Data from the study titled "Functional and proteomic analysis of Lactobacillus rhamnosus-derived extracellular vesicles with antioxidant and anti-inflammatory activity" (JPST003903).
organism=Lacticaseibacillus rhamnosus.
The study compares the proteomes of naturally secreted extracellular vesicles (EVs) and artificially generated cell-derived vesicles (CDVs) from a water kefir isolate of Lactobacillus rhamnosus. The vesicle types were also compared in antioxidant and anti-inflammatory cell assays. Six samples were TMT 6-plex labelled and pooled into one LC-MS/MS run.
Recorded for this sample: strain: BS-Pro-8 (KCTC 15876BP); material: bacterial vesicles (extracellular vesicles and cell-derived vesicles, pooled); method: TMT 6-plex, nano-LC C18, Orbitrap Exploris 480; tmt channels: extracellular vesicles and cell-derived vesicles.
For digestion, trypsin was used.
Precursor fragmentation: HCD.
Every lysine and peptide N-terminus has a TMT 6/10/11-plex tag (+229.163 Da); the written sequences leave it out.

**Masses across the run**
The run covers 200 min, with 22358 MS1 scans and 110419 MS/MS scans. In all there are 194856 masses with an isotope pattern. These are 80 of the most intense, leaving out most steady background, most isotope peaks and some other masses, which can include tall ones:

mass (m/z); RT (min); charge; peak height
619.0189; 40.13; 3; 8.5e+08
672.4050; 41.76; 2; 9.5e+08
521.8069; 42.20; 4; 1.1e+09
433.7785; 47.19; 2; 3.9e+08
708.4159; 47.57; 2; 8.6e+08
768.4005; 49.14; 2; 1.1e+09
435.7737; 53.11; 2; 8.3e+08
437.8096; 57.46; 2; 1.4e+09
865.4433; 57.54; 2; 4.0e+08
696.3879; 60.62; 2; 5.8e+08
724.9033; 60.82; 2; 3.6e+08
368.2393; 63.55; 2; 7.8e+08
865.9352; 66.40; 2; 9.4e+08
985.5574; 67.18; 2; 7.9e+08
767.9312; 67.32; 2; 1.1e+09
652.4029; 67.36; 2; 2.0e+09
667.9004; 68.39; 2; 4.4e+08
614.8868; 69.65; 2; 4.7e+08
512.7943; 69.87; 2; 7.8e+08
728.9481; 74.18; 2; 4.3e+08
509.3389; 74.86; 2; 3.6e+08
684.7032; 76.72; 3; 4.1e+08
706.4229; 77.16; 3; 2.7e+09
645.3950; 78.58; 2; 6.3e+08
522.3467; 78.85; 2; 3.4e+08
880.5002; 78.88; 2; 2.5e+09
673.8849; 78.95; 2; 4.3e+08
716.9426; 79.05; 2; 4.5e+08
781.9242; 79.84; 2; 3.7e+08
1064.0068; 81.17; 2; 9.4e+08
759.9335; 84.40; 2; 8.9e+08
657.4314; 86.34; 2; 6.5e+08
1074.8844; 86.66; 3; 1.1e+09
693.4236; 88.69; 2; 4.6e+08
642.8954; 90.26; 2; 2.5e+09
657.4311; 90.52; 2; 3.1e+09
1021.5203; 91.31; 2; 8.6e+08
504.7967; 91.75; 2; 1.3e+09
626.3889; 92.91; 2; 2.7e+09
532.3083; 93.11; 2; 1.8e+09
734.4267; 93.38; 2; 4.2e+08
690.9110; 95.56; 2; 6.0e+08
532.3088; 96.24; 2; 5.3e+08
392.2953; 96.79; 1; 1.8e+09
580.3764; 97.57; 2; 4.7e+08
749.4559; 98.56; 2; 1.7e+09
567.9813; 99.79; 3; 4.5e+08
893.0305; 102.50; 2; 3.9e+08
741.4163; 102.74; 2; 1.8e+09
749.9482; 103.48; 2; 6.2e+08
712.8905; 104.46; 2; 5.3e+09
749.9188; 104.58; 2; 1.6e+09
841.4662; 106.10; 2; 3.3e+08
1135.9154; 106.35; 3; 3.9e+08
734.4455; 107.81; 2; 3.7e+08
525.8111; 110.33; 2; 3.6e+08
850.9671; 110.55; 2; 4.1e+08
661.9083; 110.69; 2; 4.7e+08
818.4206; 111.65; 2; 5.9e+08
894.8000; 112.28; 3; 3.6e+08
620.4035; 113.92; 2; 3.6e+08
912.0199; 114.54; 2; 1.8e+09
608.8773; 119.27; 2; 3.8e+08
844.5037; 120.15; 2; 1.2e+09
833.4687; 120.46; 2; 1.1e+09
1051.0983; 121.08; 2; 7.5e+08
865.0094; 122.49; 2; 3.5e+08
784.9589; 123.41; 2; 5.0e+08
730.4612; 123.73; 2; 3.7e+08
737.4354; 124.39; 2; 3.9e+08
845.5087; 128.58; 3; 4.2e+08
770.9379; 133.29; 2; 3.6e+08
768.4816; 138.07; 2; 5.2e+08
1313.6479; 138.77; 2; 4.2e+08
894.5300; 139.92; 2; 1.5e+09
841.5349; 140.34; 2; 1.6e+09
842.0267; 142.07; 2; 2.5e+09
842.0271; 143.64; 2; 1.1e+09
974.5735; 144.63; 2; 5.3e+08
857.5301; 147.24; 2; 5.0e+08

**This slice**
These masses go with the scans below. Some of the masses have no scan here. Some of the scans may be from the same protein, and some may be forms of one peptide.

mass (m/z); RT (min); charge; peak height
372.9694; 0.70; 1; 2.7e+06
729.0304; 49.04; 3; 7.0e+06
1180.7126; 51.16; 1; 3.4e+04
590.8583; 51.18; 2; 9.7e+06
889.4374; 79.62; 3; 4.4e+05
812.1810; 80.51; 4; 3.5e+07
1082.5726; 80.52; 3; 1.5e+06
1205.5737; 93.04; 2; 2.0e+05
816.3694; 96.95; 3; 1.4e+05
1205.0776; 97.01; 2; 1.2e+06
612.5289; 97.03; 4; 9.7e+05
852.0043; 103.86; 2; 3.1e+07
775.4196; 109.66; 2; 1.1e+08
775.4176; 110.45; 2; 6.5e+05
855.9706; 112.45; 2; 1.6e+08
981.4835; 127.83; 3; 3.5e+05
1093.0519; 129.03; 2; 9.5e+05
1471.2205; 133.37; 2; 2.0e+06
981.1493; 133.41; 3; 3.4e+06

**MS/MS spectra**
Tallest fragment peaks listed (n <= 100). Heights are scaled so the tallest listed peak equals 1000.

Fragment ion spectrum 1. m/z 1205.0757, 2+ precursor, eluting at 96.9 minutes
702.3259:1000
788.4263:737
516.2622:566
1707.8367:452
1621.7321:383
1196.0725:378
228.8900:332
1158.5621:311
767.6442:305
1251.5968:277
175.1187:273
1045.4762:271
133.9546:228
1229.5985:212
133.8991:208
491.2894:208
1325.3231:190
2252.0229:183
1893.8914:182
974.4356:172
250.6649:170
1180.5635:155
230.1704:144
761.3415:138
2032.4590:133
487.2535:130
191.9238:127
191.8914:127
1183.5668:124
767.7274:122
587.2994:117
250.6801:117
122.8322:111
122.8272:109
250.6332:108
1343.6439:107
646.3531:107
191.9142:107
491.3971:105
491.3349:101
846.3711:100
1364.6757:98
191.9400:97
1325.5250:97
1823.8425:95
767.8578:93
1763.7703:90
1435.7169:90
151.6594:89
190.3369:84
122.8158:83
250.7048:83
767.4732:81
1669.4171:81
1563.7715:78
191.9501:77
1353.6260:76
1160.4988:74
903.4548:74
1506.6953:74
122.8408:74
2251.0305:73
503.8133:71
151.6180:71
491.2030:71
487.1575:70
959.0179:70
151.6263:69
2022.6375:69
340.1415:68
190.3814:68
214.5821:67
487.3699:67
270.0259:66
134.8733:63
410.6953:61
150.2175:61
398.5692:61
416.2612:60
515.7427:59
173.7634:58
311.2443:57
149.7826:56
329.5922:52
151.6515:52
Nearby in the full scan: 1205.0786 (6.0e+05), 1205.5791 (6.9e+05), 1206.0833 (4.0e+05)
Best candidate: GNDADGSQALANYDAATEQLR
Posterior probability: 0.99
From: YtxH domain-containing protein (E6L36_11020, A0A508Z4Q9)
Identified fragments: y1 at 175.1187, y3 at 416.2612, y5 at 646.3531, y7 at 788.4263, y8 at 903.4548, y10 at 1180.5635, y11 at 1251.5968, y12 at 1364.6757, y13 at 1435.7169, y14 at 1563.7715, y16 at 1707.8367, y18 at 1893.8914, b3 at 516.2622, b4 at 587.2994, b5 at 702.3259, b7 at 846.3711, b8 at 974.4356, b9 at 1045.4762, b10 at 1158.5621, b11 at 1229.5985, b12 at 1343.6439, b13 at 1506.6953, b14 at 1621.7321, precursor-H2O++ at 1196.0725, cleaved tag at 230.1704

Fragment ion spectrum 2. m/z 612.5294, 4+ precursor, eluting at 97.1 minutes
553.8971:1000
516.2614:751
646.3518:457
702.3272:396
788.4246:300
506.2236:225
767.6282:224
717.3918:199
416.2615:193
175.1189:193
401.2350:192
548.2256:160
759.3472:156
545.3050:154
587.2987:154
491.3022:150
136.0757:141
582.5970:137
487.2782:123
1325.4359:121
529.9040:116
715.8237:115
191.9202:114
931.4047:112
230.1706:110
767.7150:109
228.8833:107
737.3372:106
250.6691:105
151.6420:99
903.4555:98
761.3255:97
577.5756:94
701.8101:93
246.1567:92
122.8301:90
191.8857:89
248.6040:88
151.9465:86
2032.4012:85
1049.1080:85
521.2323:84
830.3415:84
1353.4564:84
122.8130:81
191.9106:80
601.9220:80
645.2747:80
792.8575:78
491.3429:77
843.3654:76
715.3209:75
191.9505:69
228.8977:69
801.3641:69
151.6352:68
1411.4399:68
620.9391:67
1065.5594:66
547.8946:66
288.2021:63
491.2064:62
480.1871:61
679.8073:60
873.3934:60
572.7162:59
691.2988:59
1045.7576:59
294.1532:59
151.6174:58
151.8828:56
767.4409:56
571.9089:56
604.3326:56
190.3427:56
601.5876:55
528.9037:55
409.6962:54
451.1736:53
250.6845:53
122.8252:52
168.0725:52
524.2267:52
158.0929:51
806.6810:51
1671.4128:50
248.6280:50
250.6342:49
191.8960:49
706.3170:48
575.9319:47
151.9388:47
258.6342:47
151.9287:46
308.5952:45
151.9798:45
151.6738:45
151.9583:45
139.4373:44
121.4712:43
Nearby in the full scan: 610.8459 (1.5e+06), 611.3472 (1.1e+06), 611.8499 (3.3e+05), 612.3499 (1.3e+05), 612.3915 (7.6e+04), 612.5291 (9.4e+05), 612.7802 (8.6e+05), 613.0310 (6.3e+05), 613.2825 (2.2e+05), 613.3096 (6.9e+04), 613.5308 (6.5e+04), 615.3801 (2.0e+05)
Compared with scan 1, the neutral mass is about 37.95 Da heavier. Recurring here: scan 1's b3, b4, b5, y1, y3, y5 and y7.
Best candidate: GNDADGSQALANYDAATEQLR and a calcium ion in place of two protons (+37.947 Da), position not fixed by the fragments
Posterior probability: 0.90
From: YtxH domain-containing protein (E6L36_11020, A0A508Z4Q9)
Identified fragments: y1 at 175.1189, y2 at 288.2021, y3 at 416.2615, y4 at 545.3050, y5 at 646.3518, y6 at 717.3918, y7 at 788.4246, y11++ at 645.2747, y13++ at 737.3372, y14++ at 801.3641, y16++ at 873.3934, b2 at 401.2350, b3 at 516.2614, b4 at 587.2987, b5 at 702.3272, b6 at 759.3472, y1-NH3 at 158.0929, y14-NH3++ at 792.8575, immonium Y at 136.0757, cleaved tag at 230.1706

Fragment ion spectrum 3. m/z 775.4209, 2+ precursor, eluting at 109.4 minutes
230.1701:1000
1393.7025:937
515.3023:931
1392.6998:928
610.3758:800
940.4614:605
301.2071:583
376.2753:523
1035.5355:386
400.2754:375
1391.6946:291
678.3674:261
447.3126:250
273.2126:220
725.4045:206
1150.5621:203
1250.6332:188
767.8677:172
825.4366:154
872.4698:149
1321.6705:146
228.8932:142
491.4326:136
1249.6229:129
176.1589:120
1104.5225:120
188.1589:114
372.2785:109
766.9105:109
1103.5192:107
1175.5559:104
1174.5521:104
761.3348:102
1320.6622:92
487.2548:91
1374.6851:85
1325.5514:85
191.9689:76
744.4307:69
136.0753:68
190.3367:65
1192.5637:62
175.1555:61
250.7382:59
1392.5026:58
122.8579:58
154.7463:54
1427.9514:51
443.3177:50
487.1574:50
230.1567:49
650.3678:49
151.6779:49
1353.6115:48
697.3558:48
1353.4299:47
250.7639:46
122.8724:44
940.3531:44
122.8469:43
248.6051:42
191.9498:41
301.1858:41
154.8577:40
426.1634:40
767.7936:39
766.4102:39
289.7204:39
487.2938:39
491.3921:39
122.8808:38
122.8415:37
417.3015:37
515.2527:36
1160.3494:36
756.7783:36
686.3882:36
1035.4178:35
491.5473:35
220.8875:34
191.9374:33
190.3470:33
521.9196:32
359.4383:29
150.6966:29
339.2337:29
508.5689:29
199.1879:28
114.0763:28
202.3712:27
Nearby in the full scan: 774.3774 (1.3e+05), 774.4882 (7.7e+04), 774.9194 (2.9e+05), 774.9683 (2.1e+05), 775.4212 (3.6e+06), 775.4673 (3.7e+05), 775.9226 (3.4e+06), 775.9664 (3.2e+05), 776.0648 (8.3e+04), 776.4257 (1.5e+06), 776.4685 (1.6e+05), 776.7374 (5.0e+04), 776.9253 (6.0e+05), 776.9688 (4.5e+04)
Best candidate: AVDYFDYAK
Posterior probability: 0.99
From: YtxH domain-containing protein (E6L36_11020, A0A508Z4Q9)
Identified fragments: y1 at 376.2753, y2 at 447.3126, y3 at 610.3758, y4 at 725.4045, y5 at 872.4698, y6 at 1035.5355, y7 at 1150.5621, y8 at 1249.6229, b1 at 301.2071, b2 at 400.2754, b3 at 515.3023, b4 at 678.3674, b5 at 825.4366, b6 at 940.4614, b7 at 1103.5192, b8 at 1174.5521, a1 at 273.2126, a2 at 372.2785, a4 at 650.3678, precursor-H2O++ at 766.4102, precursor-NH3++ at 766.9105, internal-DYF at 426.1634, immonium Y at 136.0753, cleaved tag at 230.1701, b7 13C at 1104.5225, b8 13C at 1175.5559, y8 13C at 1250.6332

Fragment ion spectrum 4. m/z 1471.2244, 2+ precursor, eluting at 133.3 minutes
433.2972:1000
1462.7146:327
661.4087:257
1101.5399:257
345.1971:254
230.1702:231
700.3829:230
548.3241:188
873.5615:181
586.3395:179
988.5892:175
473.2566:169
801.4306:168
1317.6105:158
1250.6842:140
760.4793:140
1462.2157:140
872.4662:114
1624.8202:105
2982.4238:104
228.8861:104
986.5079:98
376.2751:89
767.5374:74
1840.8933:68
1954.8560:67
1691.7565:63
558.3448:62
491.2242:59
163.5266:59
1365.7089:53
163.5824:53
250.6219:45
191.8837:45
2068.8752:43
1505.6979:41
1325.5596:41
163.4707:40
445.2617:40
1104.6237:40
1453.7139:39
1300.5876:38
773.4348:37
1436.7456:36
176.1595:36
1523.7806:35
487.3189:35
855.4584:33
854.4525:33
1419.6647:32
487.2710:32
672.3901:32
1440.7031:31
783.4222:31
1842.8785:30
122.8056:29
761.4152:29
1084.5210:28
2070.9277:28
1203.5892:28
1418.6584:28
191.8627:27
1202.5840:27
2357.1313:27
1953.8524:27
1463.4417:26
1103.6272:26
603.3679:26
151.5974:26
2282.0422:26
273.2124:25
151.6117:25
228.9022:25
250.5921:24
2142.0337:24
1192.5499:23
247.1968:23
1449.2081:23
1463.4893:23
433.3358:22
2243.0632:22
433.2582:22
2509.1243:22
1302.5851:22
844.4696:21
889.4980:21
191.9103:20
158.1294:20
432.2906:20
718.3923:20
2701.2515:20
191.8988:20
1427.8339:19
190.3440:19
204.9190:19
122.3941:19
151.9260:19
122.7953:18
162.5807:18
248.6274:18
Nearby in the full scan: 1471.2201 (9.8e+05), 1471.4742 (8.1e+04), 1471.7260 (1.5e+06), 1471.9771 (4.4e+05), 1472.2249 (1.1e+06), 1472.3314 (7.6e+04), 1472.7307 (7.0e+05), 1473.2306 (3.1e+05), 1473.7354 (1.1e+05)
Best candidate: DQLNTANDTDTSADFDDIVLDGK
Posterior probability: 0.99
From: YtxH domain-containing protein (E6L36_11020, A0A508Z4Q9)
Identified fragments: y1 at 376.2751, y2 at 433.2972, y3 at 548.3241, y4 at 661.4087, y5 at 760.4793, y6 at 873.5615, y7 at 988.5892, y9 at 1250.6842, y10 at 1365.7089, y11 at 1436.7456, y12 at 1523.7806, y13 at 1624.8202, y15 at 1840.8933, b1 at 345.1971, b2 at 473.2566, b3 at 586.3395, b4 at 700.3829, b5 at 801.4306, b6 at 872.4662, b7 at 986.5079, b8 at 1101.5399, b9 at 1202.5840, b10 at 1317.6105, b11 at 1418.6584, b12 at 1505.6979, b14 at 1691.7565, b16 at 1953.8524, b17 at 2068.8752, b21 at 2509.1243, b5-H2O at 783.4222, b6-H2O at 854.4525, b10-NH3 at 1300.5876, a2 at 445.2617, a3 at 558.3448, a4 at 672.3901, a5 at 773.4348, a6 at 844.4696, precursor-H2O++ at 1462.2157, precursor-NH3++ at 1462.7146, cleaved tag at 230.1702, b6-H2O 13C at 855.4584, b9 13C at 1203.5892, b11 13C at 1419.6647

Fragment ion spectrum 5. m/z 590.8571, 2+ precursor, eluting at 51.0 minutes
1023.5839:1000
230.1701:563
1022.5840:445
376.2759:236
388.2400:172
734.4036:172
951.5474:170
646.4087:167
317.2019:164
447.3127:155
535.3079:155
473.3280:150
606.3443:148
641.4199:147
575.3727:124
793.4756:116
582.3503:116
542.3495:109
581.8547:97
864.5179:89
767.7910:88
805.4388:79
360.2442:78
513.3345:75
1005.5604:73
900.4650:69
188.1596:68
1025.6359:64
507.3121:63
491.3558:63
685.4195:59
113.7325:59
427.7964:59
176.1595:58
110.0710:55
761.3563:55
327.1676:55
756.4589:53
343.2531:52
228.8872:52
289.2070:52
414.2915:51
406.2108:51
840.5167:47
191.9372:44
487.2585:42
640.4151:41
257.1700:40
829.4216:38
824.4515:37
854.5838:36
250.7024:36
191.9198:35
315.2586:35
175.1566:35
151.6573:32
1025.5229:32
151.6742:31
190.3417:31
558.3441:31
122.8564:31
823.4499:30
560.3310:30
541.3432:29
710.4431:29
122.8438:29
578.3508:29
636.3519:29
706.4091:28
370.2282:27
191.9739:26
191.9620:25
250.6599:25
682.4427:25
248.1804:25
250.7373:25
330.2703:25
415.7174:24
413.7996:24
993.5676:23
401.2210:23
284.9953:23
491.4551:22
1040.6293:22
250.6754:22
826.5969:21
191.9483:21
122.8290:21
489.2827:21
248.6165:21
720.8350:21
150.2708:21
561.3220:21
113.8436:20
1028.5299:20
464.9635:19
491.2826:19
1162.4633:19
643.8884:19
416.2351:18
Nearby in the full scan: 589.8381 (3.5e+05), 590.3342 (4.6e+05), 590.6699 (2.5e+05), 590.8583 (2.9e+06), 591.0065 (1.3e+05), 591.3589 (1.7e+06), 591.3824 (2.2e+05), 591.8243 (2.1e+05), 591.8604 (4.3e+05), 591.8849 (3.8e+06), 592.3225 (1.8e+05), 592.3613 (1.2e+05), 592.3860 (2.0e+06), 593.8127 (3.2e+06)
Best candidate: SAFAQAK
Posterior probability: 0.99
From: YtxH domain-containing protein (E6L36_11020, A0A508Z4Q9)
Identified fragments: y1 at 376.2759, y2 at 447.3127, y3 at 575.3727, y4 at 646.4087, y5 at 793.4756, y6 at 864.5179, b1 at 317.2019, b2 at 388.2400, b3 at 535.3079, b4 at 606.3443, b5 at 734.4036, b6 at 805.4388, y3-NH3 at 558.3441, b2-H2O at 370.2282, a1 at 289.2070, a2 at 360.2442, a3 at 507.3121, a4 at 578.3508, a5 at 706.4091, precursor-H2O++ at 581.8547, precursor-NH3++ at 582.3503, cleaved tag at 230.1701

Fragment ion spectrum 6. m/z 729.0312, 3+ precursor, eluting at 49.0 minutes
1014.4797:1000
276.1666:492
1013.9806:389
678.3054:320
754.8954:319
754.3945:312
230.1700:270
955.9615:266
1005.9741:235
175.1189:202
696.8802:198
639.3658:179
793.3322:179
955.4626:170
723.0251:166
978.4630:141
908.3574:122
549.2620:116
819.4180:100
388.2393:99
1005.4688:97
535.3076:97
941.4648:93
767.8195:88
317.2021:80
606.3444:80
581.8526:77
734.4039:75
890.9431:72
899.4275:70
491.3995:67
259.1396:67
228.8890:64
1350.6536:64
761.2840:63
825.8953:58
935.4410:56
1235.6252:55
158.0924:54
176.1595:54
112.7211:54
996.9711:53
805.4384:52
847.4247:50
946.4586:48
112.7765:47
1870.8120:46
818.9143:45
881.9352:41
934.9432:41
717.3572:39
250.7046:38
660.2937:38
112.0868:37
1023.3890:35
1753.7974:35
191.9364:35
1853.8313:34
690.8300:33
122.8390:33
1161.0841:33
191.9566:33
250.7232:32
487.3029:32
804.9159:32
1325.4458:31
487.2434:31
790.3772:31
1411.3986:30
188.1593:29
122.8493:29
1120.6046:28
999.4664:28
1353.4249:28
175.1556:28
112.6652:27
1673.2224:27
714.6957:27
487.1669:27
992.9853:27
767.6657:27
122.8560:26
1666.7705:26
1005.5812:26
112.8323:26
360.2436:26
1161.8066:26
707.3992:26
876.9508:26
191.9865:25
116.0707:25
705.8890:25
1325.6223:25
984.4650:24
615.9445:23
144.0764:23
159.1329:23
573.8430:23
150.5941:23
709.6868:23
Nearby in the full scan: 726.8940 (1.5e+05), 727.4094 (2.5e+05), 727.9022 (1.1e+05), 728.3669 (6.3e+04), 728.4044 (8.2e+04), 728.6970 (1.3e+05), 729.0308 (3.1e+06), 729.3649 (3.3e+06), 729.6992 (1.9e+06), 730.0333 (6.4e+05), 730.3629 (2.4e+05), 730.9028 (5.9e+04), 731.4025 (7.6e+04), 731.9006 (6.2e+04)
Compared with scan 5, the neutral mass is about 1004.37 Da heavier. Recurring here: scan 5's b1, b2, b3, b4, b5 and b6.
Best candidate: SAFAQAKDDDEGSETR
Posterior probability: 0.99
From: YtxH domain-containing protein (E6L36_11020, A0A508Z4Q9)
Identified fragments: y1 at 175.1189, y2 at 276.1666, y5 at 549.2620, y6 at 678.3054, y7 at 793.3322, y8 at 908.3574, y9 at 1023.3890, y10++ at 690.8300, y12++ at 790.3772, y13++ at 825.8953, y14++ at 899.4275, y15++ at 934.9432, b1 at 317.2021, b2 at 388.2393, b3 at 535.3076, b4 at 606.3444, b5 at 734.4039, b6 at 805.4384, b7++ at 581.8526, b8++ at 639.3658, b9++ at 696.8802, b10++ at 754.3945, b11++ at 818.9143, b12++ at 847.4247, b13++ at 890.9431, b14++ at 955.4626, y1-NH3 at 158.0924, y2-NH3 at 259.1396, y6-H2O at 660.2937, b13-H2O++ at 881.9352, b14-H2O++ at 946.4586, a2 at 360.2436, precursor-H2O+++ at 723.0251, immonium R-NH3 at 112.0868, cleaved tag at 230.1700, b10++ 13C at 754.8954, y15++ 13C at 935.4410, b14++ 13C at 955.9615

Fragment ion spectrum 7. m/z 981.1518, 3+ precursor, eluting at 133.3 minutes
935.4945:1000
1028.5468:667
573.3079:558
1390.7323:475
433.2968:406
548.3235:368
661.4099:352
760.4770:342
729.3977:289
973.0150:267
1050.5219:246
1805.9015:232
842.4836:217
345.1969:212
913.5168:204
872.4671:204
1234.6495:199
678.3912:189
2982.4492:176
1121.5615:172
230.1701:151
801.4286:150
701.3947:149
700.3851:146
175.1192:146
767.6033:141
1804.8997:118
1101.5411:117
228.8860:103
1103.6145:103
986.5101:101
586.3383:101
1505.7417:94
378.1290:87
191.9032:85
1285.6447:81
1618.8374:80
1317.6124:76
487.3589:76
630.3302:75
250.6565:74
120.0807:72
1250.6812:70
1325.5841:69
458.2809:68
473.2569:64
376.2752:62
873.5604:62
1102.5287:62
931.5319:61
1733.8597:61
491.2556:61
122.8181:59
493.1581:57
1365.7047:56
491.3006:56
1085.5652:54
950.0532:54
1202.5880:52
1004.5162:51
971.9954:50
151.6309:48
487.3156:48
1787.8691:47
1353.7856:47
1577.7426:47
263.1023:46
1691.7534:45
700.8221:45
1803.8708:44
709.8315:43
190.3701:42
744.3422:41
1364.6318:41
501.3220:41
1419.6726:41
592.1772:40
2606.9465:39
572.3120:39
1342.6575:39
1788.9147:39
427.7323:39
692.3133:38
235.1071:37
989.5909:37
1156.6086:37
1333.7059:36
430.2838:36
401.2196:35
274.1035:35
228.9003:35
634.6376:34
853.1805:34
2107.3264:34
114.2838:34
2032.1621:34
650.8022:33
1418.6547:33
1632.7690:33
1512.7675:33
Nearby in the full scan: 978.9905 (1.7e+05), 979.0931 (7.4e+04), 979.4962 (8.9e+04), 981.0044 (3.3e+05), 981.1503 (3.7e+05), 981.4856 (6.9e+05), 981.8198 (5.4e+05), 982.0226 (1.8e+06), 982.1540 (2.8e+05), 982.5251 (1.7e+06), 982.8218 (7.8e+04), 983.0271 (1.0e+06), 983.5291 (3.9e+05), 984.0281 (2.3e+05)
The same neutral mass as scan 4, in a different charge state and at about the same time. Shared peaks include scan 4's y1, y2, y3, y4, y5, y6, y9 and y10.
Best candidate: DQLNTANDTDTSADFDDIVLDGK
Posterior probability: 0.99
From: YtxH domain-containing protein (E6L36_11020, A0A508Z4Q9)
Identified fragments: y1 at 376.2752, y2 at 433.2968, y3 at 548.3235, y4 at 661.4099, y5 at 760.4770, y6 at 873.5604, y8 at 1103.6145, y9 at 1250.6812, y10 at 1365.7047, b1 at 345.1969, b2 at 473.2569, b3 at 586.3383, b4 at 700.3851, b5 at 801.4286, b6 at 872.4671, b7 at 986.5101, b8 at 1101.5411, b9 at 1202.5880, b10 at 1317.6124, b11 at 1418.6547, b14 at 1691.7534, internal-SAD at 274.1035, internal-DFD at 378.1290, internal-DFDD at 493.1581, immonium F at 120.0807, cleaved tag at 230.1701

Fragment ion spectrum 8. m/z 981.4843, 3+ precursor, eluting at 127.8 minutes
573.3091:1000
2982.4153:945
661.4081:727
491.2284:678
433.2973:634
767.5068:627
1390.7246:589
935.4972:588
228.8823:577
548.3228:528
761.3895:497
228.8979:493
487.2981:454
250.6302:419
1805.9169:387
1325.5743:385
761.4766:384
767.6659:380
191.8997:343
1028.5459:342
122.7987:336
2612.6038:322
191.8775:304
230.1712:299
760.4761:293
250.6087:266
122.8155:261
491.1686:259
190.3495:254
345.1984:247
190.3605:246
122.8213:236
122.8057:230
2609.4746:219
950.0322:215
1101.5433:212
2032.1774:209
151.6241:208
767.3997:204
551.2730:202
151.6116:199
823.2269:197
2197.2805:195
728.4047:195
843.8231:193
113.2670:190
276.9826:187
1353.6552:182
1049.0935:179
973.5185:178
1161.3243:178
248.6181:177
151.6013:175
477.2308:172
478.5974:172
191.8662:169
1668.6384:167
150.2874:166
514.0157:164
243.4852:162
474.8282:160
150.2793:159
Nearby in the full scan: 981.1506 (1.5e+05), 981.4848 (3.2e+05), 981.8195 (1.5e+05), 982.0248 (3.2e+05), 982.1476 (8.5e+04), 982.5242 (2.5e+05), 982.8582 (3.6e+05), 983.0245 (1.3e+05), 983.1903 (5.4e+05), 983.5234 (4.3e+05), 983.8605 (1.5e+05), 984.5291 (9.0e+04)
Best candidate: DQLNTANDTDTSADFDDIVLDGK at M+1
Posterior probability: 0.90
From: YtxH domain-containing protein (E6L36_11020, A0A508Z4Q9)
Identified fragments: y2 at 433.2973, y3 at 548.3228, y4 at 661.4081, y5 at 760.4761, b1 at 345.1984, b8 at 1101.5433, cleaved tag at 230.1712, y5 13C at 761.4766

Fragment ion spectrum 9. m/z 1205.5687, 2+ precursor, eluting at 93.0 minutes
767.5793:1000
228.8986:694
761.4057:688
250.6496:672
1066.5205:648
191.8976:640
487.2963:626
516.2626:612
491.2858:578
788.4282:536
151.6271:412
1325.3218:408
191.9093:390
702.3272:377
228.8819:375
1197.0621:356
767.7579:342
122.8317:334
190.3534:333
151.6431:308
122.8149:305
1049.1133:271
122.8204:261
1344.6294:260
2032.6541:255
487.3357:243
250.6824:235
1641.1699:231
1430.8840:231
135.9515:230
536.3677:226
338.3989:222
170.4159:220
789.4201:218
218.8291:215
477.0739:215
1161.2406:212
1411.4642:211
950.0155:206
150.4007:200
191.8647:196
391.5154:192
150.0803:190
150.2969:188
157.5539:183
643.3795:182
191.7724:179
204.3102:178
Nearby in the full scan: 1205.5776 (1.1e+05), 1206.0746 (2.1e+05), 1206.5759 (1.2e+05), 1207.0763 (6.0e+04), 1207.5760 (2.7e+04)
Relative to scan 1, this peptide measures about 0.99 Da heavier. Recurring here: scan 1's b3, b5 and y7. Shifted by that mass: that scan's b12 to 1344.6294.
Best candidate: GNDADGSQALAN[Deamidated]YDAATEQLR
Posterior probability: 0.60
From: YtxH domain-containing protein (E6L36_11020, A0A508Z4Q9), if the peptide is right
Identified fragments: y7 at 788.4282, y9 at 1066.5205, b3 at 516.2626, b5 at 702.3272, b12 at 1344.6294, precursor-NH3++ at 1197.0621

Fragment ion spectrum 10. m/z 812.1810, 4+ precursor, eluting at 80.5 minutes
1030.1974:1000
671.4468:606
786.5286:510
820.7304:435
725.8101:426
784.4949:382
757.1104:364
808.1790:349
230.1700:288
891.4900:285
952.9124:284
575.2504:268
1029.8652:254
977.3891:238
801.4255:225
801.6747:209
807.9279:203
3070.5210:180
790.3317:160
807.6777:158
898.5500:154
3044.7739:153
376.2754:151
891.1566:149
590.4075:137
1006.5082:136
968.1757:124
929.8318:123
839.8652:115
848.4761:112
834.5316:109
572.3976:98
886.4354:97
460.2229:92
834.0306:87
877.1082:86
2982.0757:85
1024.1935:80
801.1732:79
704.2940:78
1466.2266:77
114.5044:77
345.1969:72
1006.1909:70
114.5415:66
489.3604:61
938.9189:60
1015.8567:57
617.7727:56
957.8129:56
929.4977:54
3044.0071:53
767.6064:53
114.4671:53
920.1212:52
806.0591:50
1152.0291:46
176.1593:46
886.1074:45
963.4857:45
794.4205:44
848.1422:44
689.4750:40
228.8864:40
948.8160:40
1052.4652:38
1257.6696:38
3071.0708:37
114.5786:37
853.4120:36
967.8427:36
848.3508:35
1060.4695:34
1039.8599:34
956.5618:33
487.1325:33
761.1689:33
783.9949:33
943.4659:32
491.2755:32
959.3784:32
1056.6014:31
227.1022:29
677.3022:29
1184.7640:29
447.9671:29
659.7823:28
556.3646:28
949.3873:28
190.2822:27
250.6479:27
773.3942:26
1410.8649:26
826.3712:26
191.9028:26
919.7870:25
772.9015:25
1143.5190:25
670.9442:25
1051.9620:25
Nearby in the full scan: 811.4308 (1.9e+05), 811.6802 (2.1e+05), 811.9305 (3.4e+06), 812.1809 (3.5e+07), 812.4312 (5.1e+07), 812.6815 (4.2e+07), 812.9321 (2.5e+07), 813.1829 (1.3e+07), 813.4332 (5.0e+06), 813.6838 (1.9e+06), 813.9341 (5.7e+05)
Best candidate: DDDEGSETRTDEVPEPTKPVTIK
Posterior probability: 0.99
From: YtxH domain-containing protein (E6L36_11020, A0A508Z4Q9)
Identified fragments: y1 at 376.2754, y2 at 489.3604, y3 at 590.4075, y4 at 689.4750, y5 at 786.5286, y6++ at 572.3976, y8++ at 671.4468, y8+++ at 447.9671, y10++ at 784.4949, y11++ at 834.0306, y12++ at 898.5500, y16+++ at 757.1104, y19+++ at 848.1422, y20+++ at 891.1566, y21+++ at 929.4977, y22+++ at 967.8427, b1 at 345.1969, b2 at 460.2229, b3 at 575.2504, b4 at 704.2940, b6 at 848.3508, b7 at 977.3891, b9++ at 617.7727, b11++ at 725.8101, b12++ at 790.3317, b13++ at 839.8652, b15++ at 952.9124, b17++ at 1051.9620, b18+++ at 820.7304, b20+++ at 886.1074, b21+++ at 919.7870, b7-H2O at 959.3784, b10-NH3++ at 659.7823, precursor-H2O++++ at 807.6777, precursor-NH3++++ at 807.9279, internal-PE at 227.1022, internal-PTK at 556.3646, cleaved tag at 230.1700, precursor-NH3++++ 13C at 808.1790, y11++ 13C at 834.5316, y19+++ 13C at 848.4761, b20+++ 13C at 886.4354, y20+++ 13C at 891.4900, b21+++ 13C at 920.1212, y21+++ 13C at 929.8318, b17++ 13C at 1052.4652

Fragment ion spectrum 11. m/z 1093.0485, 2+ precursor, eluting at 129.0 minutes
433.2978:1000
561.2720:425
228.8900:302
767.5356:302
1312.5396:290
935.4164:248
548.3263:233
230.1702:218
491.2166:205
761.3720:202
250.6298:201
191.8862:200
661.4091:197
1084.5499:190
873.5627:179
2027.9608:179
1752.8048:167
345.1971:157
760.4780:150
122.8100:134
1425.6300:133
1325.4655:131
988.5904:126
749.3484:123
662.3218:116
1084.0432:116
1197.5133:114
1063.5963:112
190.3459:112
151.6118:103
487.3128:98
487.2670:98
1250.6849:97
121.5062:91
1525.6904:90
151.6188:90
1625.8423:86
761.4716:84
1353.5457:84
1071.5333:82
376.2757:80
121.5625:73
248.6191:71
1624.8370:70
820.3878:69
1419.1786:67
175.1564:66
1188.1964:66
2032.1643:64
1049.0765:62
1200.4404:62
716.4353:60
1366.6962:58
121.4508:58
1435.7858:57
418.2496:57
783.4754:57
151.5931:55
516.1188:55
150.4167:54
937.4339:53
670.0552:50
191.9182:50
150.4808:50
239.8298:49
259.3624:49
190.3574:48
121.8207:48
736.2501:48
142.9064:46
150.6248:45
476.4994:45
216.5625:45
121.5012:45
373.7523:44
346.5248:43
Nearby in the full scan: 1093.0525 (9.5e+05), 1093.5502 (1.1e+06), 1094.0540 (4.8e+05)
Compared with scan 7, the neutral mass is about 756.35 Da lighter. The peaks in common include scan 7's b1, y1, y2, y3, y4, y5, y6 and y9. Shifted by that mass: that scan's b10 to 561.2720 (b3 here), b14 to 935.4164 (b7 here).
Best candidate: DTDTSADFDDIVLDGK
Posterior probability: 0.99
From: YtxH domain-containing protein (E6L36_11020, A0A508Z4Q9)
Identified fragments: y1 at 376.2757, y2 at 433.2978, y3 at 548.3263, y4 at 661.4091, y5 at 760.4780, y6 at 873.5627, y7 at 988.5904, y9 at 1250.6849, y13 at 1624.8370, b1 at 345.1971, b3 at 561.2720, b4 at 662.3218, b5 at 749.3484, b6 at 820.3878, b7 at 935.4164, b9 at 1197.5133, b10 at 1312.5396, b11 at 1425.6300, b14 at 1752.8048, a2 at 418.2496, precursor-H2O++ at 1084.0432, internal-FDDI at 491.2166, cleaved tag at 230.1702, precursor-H2O++ 13C at 1084.5499, y13 13C at 1625.8423

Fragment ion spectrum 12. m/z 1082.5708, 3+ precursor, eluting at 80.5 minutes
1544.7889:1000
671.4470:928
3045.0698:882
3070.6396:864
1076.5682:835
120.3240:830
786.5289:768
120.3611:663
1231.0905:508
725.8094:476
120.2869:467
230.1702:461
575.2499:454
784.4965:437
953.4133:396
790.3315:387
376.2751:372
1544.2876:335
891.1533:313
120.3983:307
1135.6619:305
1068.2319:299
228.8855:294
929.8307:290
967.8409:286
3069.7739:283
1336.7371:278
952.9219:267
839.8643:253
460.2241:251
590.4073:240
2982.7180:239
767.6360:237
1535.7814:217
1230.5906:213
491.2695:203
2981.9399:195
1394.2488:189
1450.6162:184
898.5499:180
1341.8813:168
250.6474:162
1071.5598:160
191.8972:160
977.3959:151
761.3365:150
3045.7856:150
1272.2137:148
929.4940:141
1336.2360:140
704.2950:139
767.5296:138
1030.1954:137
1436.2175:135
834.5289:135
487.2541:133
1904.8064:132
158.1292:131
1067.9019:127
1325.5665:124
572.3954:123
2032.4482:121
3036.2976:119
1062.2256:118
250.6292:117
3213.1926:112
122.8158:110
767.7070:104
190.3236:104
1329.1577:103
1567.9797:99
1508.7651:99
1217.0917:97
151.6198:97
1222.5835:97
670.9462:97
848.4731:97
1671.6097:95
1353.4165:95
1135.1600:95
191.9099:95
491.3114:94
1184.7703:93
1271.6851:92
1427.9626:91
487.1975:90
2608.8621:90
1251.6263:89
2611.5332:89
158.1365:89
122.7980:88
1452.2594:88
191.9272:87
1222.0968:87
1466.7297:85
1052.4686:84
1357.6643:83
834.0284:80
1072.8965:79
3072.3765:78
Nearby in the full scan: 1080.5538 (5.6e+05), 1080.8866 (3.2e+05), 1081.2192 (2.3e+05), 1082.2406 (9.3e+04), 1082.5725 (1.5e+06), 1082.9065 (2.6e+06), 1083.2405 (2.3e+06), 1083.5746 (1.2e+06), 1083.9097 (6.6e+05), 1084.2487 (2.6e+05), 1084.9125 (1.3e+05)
The same neutral mass as scan 10, in a different charge state and at about the same time. Recurring here: that scan's y6++, y8++, y10++, y11++, y12++, y20+++, y21+++ and y22+++.
Best candidate: DDDEGSETRTDEVPEPTKPVTIK
Posterior probability: 0.99
From: YtxH domain-containing protein (E6L36_11020, A0A508Z4Q9)
Identified fragments: y1 at 376.2751, y3 at 590.4073, y5 at 786.5289, y6++ at 572.3954, y8 at 1341.8813, y8++ at 671.4470, y10 at 1567.9797, y10++ at 784.4965, y11++ at 834.0284, y12++ at 898.5499, y16++ at 1135.1600, y20++ at 1336.2360, y20+++ at 891.1533, y21+++ at 929.4940, y22+++ at 967.8409, b2 at 460.2241, b3 at 575.2499, b4 at 704.2950, b7 at 977.3959, b11 at 1450.6162, b11++ at 725.8094, b12++ at 790.3315, b13++ at 839.8643, b15 at 1904.8064, b15++ at 952.9219, b18++ at 1230.5906, precursor-H2O+++ at 1076.5682, cleaved tag at 230.1702, y11++ 13C at 834.5289, y21+++ 13C at 929.8307, b18++ 13C at 1231.0905, y20++ 13C at 1336.7371

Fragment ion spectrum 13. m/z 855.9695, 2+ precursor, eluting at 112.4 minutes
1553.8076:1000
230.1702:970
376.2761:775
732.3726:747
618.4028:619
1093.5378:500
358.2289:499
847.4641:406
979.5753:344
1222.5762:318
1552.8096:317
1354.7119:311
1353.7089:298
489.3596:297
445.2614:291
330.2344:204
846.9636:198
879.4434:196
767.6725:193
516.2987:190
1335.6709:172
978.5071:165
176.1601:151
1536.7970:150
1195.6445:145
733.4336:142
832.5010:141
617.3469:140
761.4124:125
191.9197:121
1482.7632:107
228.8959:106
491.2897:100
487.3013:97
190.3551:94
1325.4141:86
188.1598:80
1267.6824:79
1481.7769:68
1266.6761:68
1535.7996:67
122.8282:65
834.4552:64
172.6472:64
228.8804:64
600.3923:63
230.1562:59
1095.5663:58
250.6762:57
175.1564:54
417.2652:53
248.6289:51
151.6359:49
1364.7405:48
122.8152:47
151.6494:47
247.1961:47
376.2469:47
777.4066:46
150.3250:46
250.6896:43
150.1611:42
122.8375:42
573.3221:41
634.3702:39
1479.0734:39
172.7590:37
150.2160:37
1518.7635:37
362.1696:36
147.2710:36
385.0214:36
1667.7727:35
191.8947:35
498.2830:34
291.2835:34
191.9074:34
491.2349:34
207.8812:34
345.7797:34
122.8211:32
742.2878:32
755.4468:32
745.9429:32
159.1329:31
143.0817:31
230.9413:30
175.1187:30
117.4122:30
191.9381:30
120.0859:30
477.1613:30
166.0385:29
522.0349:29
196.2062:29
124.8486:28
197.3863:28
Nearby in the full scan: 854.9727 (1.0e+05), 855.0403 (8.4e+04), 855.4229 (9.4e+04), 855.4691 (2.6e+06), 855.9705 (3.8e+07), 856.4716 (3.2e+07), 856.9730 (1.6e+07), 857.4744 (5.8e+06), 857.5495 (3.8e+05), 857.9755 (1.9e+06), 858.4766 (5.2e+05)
Best candidate: QSATDFVDEIK
Posterior probability: 0.99
From: YtxH domain-containing protein (E6L36_11020, A0A508Z4Q9)
Identified fragments: y1 at 376.2761, y2 at 489.3596, y3 at 618.4028, y4 at 733.4336, y5 at 832.5010, y6 at 979.5753, y8 at 1195.6445, y9 at 1266.6761, y10 at 1353.7089, b1 at 358.2289, b2 at 445.2614, b3 at 516.2987, b4 at 617.3469, b5 at 732.3726, b6 at 879.4434, b7 at 978.5071, b8 at 1093.5378, b9 at 1222.5762, b10 at 1335.6709, y3-H2O at 600.3923, b3-H2O at 498.2830, a1 at 330.2344, a2 at 417.2652, precursor-H2O++ at 846.9636, precursor-NH3++ at 847.4641, internal-DFV at 362.1696, cleaved tag at 230.1702, y9 13C at 1267.6824, y10 13C at 1354.7119

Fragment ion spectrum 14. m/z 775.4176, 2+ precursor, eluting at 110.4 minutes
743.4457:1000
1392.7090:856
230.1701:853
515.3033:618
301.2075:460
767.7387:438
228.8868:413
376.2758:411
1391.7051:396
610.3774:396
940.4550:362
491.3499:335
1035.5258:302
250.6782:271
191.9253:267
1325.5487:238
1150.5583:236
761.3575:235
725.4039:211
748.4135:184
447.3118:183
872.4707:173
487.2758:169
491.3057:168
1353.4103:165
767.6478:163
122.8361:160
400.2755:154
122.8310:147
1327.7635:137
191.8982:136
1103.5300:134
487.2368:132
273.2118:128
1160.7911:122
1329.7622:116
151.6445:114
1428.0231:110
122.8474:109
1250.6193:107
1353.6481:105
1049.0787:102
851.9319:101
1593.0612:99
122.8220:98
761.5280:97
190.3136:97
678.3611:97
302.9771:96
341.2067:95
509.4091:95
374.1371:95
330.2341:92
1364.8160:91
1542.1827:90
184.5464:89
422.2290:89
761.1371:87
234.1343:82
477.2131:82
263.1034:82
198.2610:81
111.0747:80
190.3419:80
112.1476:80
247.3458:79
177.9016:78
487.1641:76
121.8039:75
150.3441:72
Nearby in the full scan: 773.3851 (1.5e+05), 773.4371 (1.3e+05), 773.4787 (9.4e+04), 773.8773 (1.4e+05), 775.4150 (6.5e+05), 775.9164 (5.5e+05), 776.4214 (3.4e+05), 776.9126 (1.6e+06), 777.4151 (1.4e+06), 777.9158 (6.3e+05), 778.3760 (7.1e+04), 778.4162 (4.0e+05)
The same precursor as scan 3. The peaks in common include that scan's b7, y1, y2, y3, y4, y5, y6 and y7.
Best candidate: AVDYFDYAK
Posterior probability: 0.99
From: YtxH domain-containing protein (E6L36_11020, A0A508Z4Q9)
Identified fragments: y1 at 376.2758, y2 at 447.3118, y3 at 610.3774, y4 at 725.4039, y5 at 872.4707, y6 at 1035.5258, y7 at 1150.5583, b1 at 301.2075, b2 at 400.2755, b3 at 515.3033, b4 at 678.3611, b6 at 940.4550, b7 at 1103.5300, a1 at 273.2118, cleaved tag at 230.1701

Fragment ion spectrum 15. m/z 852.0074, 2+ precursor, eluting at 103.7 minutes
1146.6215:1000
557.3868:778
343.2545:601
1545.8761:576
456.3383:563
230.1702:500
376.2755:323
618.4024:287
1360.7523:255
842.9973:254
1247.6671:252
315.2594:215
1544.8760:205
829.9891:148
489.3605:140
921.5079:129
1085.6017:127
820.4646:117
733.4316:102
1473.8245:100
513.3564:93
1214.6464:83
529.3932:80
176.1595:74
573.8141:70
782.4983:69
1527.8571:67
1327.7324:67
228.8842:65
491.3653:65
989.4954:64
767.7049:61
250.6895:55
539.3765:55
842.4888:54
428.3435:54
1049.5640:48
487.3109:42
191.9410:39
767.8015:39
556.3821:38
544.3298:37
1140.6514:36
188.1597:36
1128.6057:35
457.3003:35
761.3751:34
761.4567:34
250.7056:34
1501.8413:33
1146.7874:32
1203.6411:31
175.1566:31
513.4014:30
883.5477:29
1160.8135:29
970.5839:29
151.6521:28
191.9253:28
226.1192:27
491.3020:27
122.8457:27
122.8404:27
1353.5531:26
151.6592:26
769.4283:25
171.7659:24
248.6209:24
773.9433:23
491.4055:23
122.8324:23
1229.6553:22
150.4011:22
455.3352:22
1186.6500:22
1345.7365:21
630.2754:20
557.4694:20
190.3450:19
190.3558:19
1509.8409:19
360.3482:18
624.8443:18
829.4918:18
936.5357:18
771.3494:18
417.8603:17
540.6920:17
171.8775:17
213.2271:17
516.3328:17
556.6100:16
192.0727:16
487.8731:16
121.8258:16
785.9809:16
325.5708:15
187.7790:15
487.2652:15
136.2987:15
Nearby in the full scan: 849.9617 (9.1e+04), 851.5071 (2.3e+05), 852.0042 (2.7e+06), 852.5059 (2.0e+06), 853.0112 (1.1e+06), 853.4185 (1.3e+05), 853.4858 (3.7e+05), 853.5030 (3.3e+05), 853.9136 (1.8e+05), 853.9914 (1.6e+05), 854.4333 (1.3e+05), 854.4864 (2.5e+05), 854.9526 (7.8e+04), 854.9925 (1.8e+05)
Best candidate: LLTPQTSDELK
Posterior probability: 0.99
From: YtxH domain-containing protein (E6L36_11020, A0A508Z4Q9)
Identified fragments: y1 at 376.2755, y2 at 489.3605, y3 at 618.4024, y4 at 733.4316, y5 at 820.4646, y6 at 921.5079, y7 at 1049.5640, y8 at 1146.6215, y8++ at 573.8141, y9 at 1247.6671, y10 at 1360.7523, b1 at 343.2545, b2 at 456.3383, b3 at 557.3868, b5 at 782.4983, b6 at 883.5477, b7 at 970.5839, b8 at 1085.6017, b9 at 1214.6464, b10 at 1327.7324, y8-H2O at 1128.6057, y9-H2O at 1229.6553, b3-H2O at 539.3765, a1 at 315.2594, a2 at 428.3435, a3 at 529.3932, a9 at 1186.6500, precursor-H2O++ at 842.9973, internal-PQ at 226.1192, cleaved tag at 230.1702

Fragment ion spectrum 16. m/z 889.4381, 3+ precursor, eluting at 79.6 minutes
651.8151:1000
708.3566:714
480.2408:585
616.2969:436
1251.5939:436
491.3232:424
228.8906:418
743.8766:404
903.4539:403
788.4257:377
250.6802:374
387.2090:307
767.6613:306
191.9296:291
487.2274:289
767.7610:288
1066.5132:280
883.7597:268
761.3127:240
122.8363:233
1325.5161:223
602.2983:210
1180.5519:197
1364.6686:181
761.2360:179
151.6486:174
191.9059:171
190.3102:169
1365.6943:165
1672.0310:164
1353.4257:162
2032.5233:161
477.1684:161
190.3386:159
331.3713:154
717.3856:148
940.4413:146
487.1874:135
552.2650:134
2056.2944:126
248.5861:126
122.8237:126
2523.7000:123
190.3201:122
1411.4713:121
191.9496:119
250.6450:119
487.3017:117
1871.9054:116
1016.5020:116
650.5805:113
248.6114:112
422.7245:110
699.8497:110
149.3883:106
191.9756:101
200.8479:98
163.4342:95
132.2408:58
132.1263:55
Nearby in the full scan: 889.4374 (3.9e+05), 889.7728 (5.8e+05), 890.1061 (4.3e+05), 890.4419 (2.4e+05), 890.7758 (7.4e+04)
Against scan 1, this peptide measures about 257.16 Da heavier. Shared peaks include scan 1's y7, y8, y10, y11 and y12.
Best candidate: TRGNDADGSQALANYDAATEQLR
Posterior probability: 0.99
From: YtxH domain-containing protein (E6L36_11020, A0A508Z4Q9)
Identified fragments: y6 at 717.3856, y7 at 788.4257, y8 at 903.4539, y9 at 1066.5132, y10 at 1180.5519, y11 at 1251.5939, y12 at 1364.6686, b5++ at 387.2090, b6++ at 422.7245, b7++ at 480.2408, b8 at 1016.5020, b9++ at 552.2650, b10++ at 616.2969, b11++ at 651.8151, b12++ at 708.3566, b13++ at 743.8766, b12-NH3++ at 699.8497, precursor-NH3+++ at 883.7597

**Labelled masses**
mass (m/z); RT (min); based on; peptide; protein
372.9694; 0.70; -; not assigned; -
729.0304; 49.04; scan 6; SAFAQAKDDDEGSETR; YtxH domain-containing protein (A0A508Z4Q9)
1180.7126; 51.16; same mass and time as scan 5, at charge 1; SAFAQAK; YtxH domain-containing protein (A0A508Z4Q9)
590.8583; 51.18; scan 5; SAFAQAK; YtxH domain-containing protein (A0A508Z4Q9)
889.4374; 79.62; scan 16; TRGNDADGSQALANYDAATEQLR; YtxH domain-containing protein (A0A508Z4Q9)
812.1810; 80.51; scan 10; DDDEGSETRTDEVPEPTKPVTIK; YtxH domain-containing protein (A0A508Z4Q9)
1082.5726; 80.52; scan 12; DDDEGSETRTDEVPEPTKPVTIK; YtxH domain-containing protein (A0A508Z4Q9)
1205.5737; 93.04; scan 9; GNDADGSQALAN[Deamidated]YDAATEQLR (uncertain); YtxH domain-containing protein (A0A508Z4Q9), if the peptide is right
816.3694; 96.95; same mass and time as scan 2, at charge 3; GNDADGSQALANYDAATEQLR + a calcium ion in place of two protons (+37.947 Da) (site open); YtxH domain-containing protein (A0A508Z4Q9)
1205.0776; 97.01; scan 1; GNDADGSQALANYDAATEQLR; YtxH domain-containing protein (A0A508Z4Q9)
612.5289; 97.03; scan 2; GNDADGSQALANYDAATEQLR, carrying a calcium ion in place of two protons (+37.947 Da) at an undetermined site; YtxH domain-containing protein (A0A508Z4Q9)
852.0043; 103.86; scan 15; LLTPQTSDELK; YtxH domain-containing protein (A0A508Z4Q9)
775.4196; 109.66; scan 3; AVDYFDYAK; YtxH domain-containing protein (A0A508Z4Q9)
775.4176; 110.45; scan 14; AVDYFDYAK; YtxH domain-containing protein (A0A508Z4Q9)
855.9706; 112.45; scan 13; QSATDFVDEIK; YtxH domain-containing protein (A0A508Z4Q9)
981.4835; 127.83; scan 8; DQLNTANDTDTSADFDDIVLDGK at M+1; YtxH domain-containing protein (A0A508Z4Q9)
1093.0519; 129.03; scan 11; DTDTSADFDDIVLDGK; YtxH domain-containing protein (A0A508Z4Q9)
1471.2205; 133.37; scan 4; DQLNTANDTDTSADFDDIVLDGK; YtxH domain-containing protein (A0A508Z4Q9)
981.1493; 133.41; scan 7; DQLNTANDTDTSADFDDIVLDGK; YtxH domain-containing protein (A0A508Z4Q9)

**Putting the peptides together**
- Scans 1, 2, 3, 4, 5, 6, 7, 8, 10, 11, 12, 13, 14, 15 and 16: 10 peptides of YtxH domain-containing protein (E6L36_11020, A0A508Z4Q9). These scans cover residues 24-34, 48-56 and 64-150 of its 166 residues. Scan 9 may belong here too.